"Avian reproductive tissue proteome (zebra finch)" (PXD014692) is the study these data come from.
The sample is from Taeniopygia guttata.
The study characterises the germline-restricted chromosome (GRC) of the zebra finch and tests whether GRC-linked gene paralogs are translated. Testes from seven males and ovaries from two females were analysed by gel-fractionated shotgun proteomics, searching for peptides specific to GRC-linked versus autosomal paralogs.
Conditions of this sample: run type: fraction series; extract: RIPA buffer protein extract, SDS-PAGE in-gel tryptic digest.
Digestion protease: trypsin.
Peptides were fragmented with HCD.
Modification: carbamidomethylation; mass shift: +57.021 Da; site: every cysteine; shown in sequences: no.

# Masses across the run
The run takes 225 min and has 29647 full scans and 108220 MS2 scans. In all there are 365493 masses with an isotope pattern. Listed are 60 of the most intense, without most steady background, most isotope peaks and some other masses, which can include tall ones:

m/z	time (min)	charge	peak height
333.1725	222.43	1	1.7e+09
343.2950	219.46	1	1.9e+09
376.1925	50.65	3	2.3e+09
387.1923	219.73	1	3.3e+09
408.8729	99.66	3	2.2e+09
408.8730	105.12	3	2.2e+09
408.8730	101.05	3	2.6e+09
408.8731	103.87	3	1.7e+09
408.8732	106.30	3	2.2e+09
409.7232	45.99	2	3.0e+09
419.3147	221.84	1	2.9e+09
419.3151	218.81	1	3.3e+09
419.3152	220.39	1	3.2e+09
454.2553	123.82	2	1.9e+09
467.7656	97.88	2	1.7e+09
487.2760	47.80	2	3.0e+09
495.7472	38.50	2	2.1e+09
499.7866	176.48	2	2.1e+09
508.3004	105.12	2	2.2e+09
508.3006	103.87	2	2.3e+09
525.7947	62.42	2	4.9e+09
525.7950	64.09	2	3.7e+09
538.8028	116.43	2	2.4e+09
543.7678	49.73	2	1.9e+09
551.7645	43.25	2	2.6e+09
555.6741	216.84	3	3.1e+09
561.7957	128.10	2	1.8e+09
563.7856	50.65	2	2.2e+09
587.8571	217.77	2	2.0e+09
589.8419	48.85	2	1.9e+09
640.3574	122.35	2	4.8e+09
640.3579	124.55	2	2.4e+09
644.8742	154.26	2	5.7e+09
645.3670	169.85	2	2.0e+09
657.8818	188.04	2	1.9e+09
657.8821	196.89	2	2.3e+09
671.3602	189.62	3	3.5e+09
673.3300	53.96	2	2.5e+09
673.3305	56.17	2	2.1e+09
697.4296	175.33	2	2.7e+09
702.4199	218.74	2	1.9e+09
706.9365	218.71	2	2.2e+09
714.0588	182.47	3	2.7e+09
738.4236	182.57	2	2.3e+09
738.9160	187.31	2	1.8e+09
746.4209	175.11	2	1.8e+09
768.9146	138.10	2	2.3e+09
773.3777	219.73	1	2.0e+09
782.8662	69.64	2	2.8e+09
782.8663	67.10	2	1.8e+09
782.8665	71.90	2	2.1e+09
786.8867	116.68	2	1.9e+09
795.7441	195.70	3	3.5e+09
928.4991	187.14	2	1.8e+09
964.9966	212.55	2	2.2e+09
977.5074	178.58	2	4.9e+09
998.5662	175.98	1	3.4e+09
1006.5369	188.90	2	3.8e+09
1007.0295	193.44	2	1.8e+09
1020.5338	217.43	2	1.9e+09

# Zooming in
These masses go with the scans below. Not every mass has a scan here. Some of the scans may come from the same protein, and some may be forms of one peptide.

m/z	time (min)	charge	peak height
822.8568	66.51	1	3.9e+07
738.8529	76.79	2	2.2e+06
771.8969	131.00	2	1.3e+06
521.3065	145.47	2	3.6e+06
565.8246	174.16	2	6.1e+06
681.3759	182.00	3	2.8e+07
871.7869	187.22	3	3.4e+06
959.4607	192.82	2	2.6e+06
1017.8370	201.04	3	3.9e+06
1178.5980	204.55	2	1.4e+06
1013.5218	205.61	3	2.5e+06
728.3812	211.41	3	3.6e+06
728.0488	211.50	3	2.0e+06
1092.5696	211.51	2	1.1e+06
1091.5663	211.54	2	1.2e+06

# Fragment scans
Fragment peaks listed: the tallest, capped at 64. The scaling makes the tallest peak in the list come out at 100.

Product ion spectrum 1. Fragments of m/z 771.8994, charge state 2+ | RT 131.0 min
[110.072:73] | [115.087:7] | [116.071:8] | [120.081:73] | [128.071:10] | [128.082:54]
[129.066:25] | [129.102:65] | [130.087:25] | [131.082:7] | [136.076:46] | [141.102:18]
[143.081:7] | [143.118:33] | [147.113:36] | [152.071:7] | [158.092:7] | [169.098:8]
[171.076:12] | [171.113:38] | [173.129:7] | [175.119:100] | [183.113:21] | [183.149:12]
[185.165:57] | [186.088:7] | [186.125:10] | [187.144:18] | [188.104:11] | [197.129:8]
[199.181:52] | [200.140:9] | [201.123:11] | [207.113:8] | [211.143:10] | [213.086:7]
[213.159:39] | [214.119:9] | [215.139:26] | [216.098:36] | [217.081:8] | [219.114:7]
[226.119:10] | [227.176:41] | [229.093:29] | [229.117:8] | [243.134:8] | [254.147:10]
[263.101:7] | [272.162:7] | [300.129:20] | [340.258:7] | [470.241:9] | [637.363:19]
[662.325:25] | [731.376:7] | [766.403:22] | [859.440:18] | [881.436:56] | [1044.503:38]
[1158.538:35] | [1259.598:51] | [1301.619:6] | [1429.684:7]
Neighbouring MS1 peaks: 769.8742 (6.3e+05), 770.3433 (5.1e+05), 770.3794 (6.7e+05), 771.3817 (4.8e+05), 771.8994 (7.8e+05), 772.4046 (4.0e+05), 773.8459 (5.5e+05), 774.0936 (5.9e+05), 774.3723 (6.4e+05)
Fragment ions: y1 175.119, y5 637.363, y6 766.403, y7 881.436, y8 1044.503, y9 1158.538, y10 1259.598, y12 1429.684, b2 171.113, y1-NH3 158.092, a2 143.118, int(GIT-H2O) 254.147, int(GIT) 272.162, immonium Y 136.076
Best hit: IGITNYDEYSLVR
Conf.: very likely
Alternative assignments: none found
From: Talin 1 (TLN1, H0YUF7)

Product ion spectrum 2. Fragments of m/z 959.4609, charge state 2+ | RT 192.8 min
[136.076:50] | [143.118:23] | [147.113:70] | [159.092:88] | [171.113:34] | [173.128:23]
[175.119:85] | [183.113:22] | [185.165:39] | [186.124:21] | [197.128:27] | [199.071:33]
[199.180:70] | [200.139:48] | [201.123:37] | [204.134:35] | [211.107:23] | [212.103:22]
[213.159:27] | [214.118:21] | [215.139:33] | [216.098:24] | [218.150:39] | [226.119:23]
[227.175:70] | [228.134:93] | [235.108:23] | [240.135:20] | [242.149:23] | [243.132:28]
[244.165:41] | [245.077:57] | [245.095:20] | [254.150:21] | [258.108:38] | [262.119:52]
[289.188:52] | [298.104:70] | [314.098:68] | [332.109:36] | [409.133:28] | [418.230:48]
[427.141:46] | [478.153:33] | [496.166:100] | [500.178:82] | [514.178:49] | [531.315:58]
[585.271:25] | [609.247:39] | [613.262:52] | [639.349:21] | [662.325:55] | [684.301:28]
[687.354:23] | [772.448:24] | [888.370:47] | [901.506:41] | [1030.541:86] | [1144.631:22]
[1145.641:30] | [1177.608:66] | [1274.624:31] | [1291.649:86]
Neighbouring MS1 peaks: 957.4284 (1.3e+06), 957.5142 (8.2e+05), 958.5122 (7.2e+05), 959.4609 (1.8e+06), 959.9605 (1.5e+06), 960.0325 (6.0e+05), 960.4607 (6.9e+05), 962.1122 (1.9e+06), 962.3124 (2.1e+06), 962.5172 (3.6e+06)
Fragment ions: y1 147.113, y2 218.150, y3 289.188, y4 418.230, y5 531.315, y7 772.448, y8 901.506, y9 1030.541, y10 1177.608, y11 1291.649, b3 298.104, b4 427.141, b5 514.178, b8 888.370, y2-H2O 200.139, y2-NH3 201.123, y11-NH3 1274.624, b4-H2O 409.133, b5-H2O 496.166, b6-H2O 609.247, int(DES-H2O) 314.098, int(DES) 332.109
Best hit: (pyro)-QADESLNFEEQILEAAK
Conf.: near certain
Alternative assignments: none found
From: Talin 1 (TLN1, H0YUF7)

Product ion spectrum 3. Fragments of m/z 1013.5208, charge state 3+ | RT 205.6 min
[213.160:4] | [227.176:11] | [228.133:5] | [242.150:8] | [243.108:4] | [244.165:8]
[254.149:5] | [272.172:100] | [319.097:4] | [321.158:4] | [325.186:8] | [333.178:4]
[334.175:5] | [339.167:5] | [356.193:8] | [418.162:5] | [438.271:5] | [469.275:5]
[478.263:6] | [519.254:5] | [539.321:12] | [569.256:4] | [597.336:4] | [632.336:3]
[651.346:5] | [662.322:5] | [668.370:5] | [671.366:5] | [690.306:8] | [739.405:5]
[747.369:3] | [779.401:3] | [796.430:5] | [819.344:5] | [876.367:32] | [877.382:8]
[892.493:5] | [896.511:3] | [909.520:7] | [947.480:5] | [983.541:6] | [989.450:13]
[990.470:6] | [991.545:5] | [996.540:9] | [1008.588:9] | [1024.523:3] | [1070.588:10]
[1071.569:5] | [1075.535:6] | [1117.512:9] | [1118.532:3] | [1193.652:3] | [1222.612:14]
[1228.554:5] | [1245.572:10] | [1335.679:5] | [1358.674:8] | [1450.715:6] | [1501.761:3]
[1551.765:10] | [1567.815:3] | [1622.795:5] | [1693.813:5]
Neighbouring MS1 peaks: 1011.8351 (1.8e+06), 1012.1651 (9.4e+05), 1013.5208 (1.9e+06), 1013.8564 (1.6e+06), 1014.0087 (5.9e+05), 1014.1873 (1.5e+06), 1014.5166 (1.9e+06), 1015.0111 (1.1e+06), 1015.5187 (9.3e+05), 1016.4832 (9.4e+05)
Fragment ions: y2 272.172, y6 690.306, y7 819.344, y8 876.367, y9 989.450, y10 1117.512, y11 1245.572, y12 1358.674, b2 243.108, b3 356.193, b4 469.275, b5 597.336, b6 668.370, b7 739.405, b8 796.430, b9 909.520, b10 1008.588, b12 1193.652, b16 1567.815, y11-NH3 1228.554, b3-NH3 339.167, b6-NH3 651.346, b8-NH3 779.401, b9-NH3 892.493, b10-NH3 991.545, int(LV) 213.160, int(LL) 227.176, int(NL) 228.133, int(LQ) 242.150
Best hit: QNLLQAAGLVGQTSGELLQQIGESDTDPR
Conf.: near certain
Alternative assignments: none found
From: Talin 1 (TLN1, H0YUF7)
Probably co-isolated: YGIAATDIFQTVDLWEGK/2 at m/z 1014.01, with y3 333.178, b3 334.175, y4 519.254, y5 632.336, y6 747.369, y8 947.480, y9 1075.535, y10 1222.612, y12 1450.715, y13 1551.765, y14 1622.795

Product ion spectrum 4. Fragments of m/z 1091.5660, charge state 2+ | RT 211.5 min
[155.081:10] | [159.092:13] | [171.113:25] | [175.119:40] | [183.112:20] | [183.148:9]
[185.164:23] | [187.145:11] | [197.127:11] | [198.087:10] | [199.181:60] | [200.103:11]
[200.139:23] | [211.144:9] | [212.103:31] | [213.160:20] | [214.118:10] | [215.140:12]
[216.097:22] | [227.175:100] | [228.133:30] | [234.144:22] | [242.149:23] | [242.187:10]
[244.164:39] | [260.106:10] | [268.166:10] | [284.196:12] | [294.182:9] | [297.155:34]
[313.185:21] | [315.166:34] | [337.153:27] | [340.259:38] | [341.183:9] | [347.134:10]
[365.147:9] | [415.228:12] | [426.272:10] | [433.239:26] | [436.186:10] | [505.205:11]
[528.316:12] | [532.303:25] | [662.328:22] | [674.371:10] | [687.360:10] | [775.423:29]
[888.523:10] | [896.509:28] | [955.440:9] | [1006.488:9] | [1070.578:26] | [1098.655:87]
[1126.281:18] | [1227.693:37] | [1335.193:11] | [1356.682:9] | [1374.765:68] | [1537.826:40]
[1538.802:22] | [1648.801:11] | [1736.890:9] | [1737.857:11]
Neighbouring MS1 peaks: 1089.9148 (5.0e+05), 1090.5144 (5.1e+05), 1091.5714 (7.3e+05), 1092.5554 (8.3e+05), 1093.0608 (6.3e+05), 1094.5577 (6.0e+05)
Fragment ions: y2 234.144, y5 433.239, y6 532.303, y8 674.371, y9 775.423, y10 888.523, y12 1098.655, y13 1227.693, y14 1374.765, y15 1537.826, y17 1736.890, b3 315.166, b8 955.440, y5-H2O 415.228, b3-H2O 297.155, int(GAA) 200.103, int(AVG) 228.133, int(AAV) 242.149
Best hit: VSQMAQYFEPLITAAVGAASK
Conf.: near certain
Alternative assignments: none found
From: Talin 1 (TLN1, H0YUF7)

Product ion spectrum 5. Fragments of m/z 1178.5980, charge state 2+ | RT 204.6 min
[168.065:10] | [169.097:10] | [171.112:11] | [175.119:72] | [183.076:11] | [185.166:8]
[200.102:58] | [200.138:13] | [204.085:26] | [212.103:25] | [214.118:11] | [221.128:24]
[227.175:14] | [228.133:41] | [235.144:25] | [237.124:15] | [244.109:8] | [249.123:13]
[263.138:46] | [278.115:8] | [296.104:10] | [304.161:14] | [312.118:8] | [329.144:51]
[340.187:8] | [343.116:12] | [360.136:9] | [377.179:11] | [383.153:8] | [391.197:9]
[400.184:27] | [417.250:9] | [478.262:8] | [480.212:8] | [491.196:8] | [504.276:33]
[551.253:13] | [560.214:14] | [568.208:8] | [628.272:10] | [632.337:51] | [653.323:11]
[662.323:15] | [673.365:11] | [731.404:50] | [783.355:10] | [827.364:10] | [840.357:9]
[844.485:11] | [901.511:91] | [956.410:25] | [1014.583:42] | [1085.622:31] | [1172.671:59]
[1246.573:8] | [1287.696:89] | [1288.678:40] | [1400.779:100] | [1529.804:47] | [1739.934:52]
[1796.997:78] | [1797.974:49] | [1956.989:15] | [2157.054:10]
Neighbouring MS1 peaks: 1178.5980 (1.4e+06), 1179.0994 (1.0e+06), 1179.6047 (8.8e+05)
Fragment ions: y1 175.119, y2 304.161, y3 417.250, y4 504.276, y5 632.337, y6 731.404, y7 844.485, y8 901.511, y9 1014.583, y10 1085.622, y11 1172.671, y12 1287.696, y13 1400.779, y14 1529.804, y16 1739.934, y17 1796.997, y18 1956.989, y20 2157.054, b2 200.102, b3 329.144, b4 400.184, b5 560.214, b8 827.364, b9 956.410, b2-NH3 183.076, b3-NH3 312.118, b4-NH3 383.153, int(LG) 171.112, int(VQ-CO) 200.138, int(VQ) 228.133, int(PLE) 340.187
Best hit: AQEACGPLEIDSALGLVQSLER
Conf.: near certain
Alternative assignments: none found
From: Talin 1 (TLN1, H0YUF7)

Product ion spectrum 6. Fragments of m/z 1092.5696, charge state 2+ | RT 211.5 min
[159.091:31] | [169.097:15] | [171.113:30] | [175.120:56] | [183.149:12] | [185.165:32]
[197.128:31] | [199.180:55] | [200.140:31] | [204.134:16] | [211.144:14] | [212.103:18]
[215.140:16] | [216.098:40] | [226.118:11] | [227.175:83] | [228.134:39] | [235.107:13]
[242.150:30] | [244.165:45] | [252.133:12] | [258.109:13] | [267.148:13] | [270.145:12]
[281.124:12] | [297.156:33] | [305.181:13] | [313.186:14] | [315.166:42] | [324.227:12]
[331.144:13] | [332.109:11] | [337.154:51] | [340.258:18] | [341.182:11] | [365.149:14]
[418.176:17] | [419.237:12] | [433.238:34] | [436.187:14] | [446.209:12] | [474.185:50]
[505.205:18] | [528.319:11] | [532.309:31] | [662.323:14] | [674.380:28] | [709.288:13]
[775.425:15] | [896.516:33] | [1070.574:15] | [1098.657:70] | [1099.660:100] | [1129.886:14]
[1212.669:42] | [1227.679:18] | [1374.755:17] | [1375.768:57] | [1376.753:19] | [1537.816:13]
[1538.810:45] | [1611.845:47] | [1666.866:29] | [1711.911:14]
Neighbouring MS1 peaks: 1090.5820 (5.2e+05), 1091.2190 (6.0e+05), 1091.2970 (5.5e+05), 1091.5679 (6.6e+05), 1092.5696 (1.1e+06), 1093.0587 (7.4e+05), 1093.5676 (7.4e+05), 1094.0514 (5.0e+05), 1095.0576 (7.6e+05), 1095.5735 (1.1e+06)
Fragment ions: y3 305.181, y5 433.238, y6 532.309, y8 674.380, y9 775.425, y12 1098.657, y13 1227.679, y14 1374.755, y15 1537.816, b3 315.166, b4 446.209, b2-H2O 169.097, b3-H2O 297.156, y12 iso1 1099.660, y14 iso1 1375.768, y15 iso1 1538.810
Best hit: VSQMAQYFEPLITAAVGAASK isolated at M+2
Conf.: very likely
Alternative assignments: none found
From: Talin 1 (TLN1, H0YUF7)

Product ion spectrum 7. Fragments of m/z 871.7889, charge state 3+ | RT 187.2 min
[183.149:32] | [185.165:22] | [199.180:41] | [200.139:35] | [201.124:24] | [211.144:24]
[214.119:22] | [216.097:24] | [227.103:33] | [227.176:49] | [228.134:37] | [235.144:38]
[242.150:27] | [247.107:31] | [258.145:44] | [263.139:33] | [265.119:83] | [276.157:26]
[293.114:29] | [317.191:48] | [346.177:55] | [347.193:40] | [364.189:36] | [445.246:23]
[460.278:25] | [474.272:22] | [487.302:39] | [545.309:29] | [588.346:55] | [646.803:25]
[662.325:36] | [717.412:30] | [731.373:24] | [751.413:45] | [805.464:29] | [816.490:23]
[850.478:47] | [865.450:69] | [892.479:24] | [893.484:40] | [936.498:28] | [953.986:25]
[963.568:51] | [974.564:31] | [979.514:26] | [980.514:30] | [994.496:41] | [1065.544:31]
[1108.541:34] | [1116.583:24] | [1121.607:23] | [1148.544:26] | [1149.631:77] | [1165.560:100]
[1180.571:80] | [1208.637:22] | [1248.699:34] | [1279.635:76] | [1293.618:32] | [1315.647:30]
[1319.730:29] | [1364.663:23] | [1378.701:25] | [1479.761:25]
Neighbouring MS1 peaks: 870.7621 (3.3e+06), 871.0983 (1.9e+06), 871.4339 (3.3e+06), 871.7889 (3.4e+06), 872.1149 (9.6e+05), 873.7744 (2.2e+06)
Fragment ions: y3 317.191, y5 487.302, y6 588.346, y7 751.413, y8 865.450, y9 994.496, y10 1108.541, y11 1165.560, y12 1293.618, y13 1364.663, b3 258.145, b9 850.478, b10 963.568, b12 1149.631, b13 1248.699, b14 1319.730, y11-NH3 1148.544, int(GIA) 242.150
Best hit: AVSSAIAHLLGEVAQGNENYTGIAAR isolated at M+1
Conf.: near certain
Alternative assignments: none found
From: Talin 1 (TLN1, H0YUF7)

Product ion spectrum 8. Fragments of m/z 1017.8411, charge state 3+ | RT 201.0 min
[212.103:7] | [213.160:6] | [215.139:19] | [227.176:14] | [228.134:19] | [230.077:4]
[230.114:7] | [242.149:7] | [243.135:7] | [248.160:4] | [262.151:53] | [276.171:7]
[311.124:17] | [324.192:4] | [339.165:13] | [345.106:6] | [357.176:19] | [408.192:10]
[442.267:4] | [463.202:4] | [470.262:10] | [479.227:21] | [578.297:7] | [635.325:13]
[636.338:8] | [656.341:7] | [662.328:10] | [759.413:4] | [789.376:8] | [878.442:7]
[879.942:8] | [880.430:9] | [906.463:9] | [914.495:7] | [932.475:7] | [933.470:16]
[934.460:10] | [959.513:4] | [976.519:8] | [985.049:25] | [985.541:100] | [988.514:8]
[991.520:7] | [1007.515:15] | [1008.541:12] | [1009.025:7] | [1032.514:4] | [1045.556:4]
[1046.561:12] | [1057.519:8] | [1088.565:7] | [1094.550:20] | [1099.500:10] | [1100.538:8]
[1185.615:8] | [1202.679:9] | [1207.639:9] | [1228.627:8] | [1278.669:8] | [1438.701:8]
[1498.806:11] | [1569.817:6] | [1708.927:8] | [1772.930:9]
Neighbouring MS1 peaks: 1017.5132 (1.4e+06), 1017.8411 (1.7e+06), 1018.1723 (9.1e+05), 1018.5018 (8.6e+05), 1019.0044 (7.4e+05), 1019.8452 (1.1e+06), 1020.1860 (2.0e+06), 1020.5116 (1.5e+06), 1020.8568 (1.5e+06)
Fragment ions: y2 248.160, y3 408.192, y4 479.227, y5 578.297, y8 906.463, y9 1007.515, y10 1094.550, y11 1207.639, y12 1278.669, y13 1438.701, b10 1057.519, y19-H2O++ 988.514
Best hit: TEDAALQTQVIAAATQCALSTSQLVACTK isolated at M+1
Conf.: very likely
Alternative assignments: TEDAALQTQVIAAATQ(deam)CALSTSQLVACTK (long shot)
The extra dalton could be deamidation or an isotope peak.
From: Talin 1 (TLN1, H0YUF7)

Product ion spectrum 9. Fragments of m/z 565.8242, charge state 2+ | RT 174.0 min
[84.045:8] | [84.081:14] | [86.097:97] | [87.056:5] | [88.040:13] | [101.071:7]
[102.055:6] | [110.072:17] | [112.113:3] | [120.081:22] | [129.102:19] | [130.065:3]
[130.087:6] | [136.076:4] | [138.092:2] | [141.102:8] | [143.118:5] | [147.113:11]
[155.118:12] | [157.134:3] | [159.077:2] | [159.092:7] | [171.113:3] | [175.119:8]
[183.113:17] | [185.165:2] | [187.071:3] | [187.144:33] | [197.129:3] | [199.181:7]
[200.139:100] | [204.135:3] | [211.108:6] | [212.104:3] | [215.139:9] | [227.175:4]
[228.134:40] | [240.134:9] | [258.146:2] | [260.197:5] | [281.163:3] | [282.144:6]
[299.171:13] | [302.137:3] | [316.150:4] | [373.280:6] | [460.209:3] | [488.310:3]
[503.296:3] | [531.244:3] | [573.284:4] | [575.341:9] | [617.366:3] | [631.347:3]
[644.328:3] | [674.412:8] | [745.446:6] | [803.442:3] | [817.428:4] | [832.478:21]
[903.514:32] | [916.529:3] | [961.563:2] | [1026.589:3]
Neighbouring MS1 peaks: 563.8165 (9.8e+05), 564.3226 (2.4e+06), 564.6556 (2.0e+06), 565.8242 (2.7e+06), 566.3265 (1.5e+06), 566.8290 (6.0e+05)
Fragment ions: y1 147.113, y2 260.197, y3 373.280, y4 488.310, y5 575.341, y6 674.412, y7 745.446, y8 832.478, y9 903.514, b2 228.134, b3 299.171, y1-H2O 129.102, y1-NH3 130.087, b2-NH3 211.108, b3-H2O 281.163, b3-NH3 282.144, a1 87.056, a2 200.139, int(AV-CO) 143.118, int(AS) 159.077, int(AV) 171.113, int(LL-CO) 199.181, int(LL) 227.175, int(SAV-H2O) 240.134, int(SAV) 258.146, int(VSD) 302.137, int(SDL) 316.150, immonium K-NH3 84.081, immonium L/I 86.097, immonium D 88.040
Best hit: NLASAVSDLLK
Conf.: near certain
Alternative assignments: none found
From: Talin 1 (TLN1, H0YUF7)

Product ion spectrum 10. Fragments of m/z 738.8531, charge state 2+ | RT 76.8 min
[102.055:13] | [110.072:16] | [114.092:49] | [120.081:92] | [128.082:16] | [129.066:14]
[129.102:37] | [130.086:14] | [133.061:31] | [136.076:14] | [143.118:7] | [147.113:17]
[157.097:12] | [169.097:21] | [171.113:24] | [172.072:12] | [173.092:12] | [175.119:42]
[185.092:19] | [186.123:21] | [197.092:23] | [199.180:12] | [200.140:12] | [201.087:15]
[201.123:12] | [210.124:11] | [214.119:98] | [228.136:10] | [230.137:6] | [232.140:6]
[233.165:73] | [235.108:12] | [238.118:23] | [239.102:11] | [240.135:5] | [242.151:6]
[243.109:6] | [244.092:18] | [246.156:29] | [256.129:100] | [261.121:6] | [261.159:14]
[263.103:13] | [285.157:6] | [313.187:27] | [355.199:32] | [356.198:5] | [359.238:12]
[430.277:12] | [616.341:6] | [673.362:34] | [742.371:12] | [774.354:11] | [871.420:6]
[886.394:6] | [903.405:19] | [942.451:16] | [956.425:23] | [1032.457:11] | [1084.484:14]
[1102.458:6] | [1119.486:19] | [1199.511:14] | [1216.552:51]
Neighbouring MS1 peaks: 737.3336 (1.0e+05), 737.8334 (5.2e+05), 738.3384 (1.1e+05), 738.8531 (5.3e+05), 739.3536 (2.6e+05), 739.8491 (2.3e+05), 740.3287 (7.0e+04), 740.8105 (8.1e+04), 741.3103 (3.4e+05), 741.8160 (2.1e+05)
Fragment ions: y1 133.061, y2 261.121, y7 903.405, y8 1032.457, y9 1119.486, y10 1216.552, b2 261.159, y2-H2O 243.109, y2-NH3 244.092, y7-NH3 886.394, y9-NH3 1102.458, y10-NH3 1199.511, a2 233.165, immonium E 102.055, immonium F 120.081
Best hit: FLPSELRDEEQN
Conf.: very likely
Alternative assignments: none found
From: Talin 1 (TLN1, H0YUF7)

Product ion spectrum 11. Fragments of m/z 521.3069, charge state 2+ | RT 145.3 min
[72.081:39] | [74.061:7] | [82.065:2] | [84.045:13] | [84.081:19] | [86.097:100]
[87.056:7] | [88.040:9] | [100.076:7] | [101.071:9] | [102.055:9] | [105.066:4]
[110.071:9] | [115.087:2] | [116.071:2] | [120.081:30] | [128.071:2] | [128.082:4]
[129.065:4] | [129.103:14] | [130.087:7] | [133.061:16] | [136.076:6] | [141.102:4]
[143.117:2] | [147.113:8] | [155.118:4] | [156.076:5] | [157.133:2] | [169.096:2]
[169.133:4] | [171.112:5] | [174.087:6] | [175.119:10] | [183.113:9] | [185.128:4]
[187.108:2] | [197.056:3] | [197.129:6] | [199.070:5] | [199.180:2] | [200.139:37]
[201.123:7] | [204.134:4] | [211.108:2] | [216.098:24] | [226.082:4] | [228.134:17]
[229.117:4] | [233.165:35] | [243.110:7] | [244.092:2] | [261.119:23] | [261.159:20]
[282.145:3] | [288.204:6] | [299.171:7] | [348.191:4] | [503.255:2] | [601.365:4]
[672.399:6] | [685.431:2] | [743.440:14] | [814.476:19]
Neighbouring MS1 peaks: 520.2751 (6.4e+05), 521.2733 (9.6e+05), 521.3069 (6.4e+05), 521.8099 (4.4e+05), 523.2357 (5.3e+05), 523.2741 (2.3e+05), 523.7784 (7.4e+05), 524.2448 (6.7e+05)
Fragment ions: y1 175.119, y2 288.204, y5 601.365, y6 672.399, y7 743.440, y8 814.476, b2 228.134, b3 299.171, b2-NH3 211.108, b3-NH3 282.145, a1 87.056, a2 200.139, immonium E-H2O 84.045, immonium L/I 86.097, immonium E 102.055
Best hit: NLAAALAELR
Conf.: near certain
Alternative assignments: none found
From: Talin 1 (TLN1, H0YUF7)

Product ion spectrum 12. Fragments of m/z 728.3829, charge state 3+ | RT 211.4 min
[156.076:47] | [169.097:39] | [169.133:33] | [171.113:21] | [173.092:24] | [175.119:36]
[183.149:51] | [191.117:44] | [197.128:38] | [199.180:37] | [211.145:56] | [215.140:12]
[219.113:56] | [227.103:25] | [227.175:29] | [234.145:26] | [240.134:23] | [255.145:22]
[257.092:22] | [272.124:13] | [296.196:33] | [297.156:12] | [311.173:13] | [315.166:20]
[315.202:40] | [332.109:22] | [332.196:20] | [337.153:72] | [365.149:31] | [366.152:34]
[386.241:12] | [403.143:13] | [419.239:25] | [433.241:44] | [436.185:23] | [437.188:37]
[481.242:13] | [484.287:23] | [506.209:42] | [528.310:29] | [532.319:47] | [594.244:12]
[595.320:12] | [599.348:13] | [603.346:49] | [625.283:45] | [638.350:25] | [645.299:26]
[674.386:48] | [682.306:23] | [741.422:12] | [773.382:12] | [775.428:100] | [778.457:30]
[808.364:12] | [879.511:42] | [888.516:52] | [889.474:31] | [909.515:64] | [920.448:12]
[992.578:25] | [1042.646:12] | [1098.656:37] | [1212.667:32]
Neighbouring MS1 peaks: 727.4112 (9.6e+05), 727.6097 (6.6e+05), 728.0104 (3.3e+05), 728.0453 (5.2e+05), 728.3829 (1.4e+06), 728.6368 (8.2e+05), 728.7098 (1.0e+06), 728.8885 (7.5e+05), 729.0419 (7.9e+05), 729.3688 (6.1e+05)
Fragment ions: y2 234.145, y5 433.241, y7 603.346, y8 674.386, y9 775.428, y10 888.516, y12 1098.656, b3 315.166, b6 645.299, b7 808.364, b2-H2O 169.097, b3-H2O 297.156
Best hit: VSQMAQYFEPLITAAVGAASK isolated at M+1
Conf.: near certain
Alternative assignments: none found
From: Talin 1 (TLN1, H0YUF7)

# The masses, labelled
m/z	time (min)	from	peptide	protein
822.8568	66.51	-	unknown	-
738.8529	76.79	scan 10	FLPSELRDEEQN	TLN1
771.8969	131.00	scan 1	IGITNYDEYSLVR	TLN1
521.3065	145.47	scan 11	NLAAALAELR	TLN1
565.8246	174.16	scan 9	NLASAVSDLLK	TLN1
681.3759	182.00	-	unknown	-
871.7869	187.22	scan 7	AVSSAIAHLLGEVAQGNENYTGIAAR isolated at M+1	TLN1
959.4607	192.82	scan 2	(pyro)-QADESLNFEEQILEAAK	TLN1
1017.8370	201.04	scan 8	TEDAALQTQVIAAATQCALSTSQLVACTK isolated at M+1	TLN1
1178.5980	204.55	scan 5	AQEACGPLEIDSALGLVQSLER	TLN1
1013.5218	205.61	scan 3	QNLLQAAGLVGQTSGELLQQIGESDTDPR	TLN1
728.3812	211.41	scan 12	VSQMAQYFEPLITAAVGAASK isolated at M+1	TLN1
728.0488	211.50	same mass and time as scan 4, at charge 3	VSQMAQYFEPLITAAVGAASK	TLN1
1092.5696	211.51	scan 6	VSQMAQYFEPLITAAVGAASK isolated at M+2	TLN1
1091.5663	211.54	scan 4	VSQMAQYFEPLITAAVGAASK	TLN1

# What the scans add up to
- Scans 1, 2, 3, 4, 5, 6, 7, 8, 9, 10, 11 and 12: 10 peptides of Talin 1 (TLN1, H0YUF7). These scans cover residues 119-131, 614-624, 635-663, 710-738, 1042-1051, 1057-1078, 1113-1138, 1747-1767, 2350-2366 and 2547-2558 of its 2558 residues.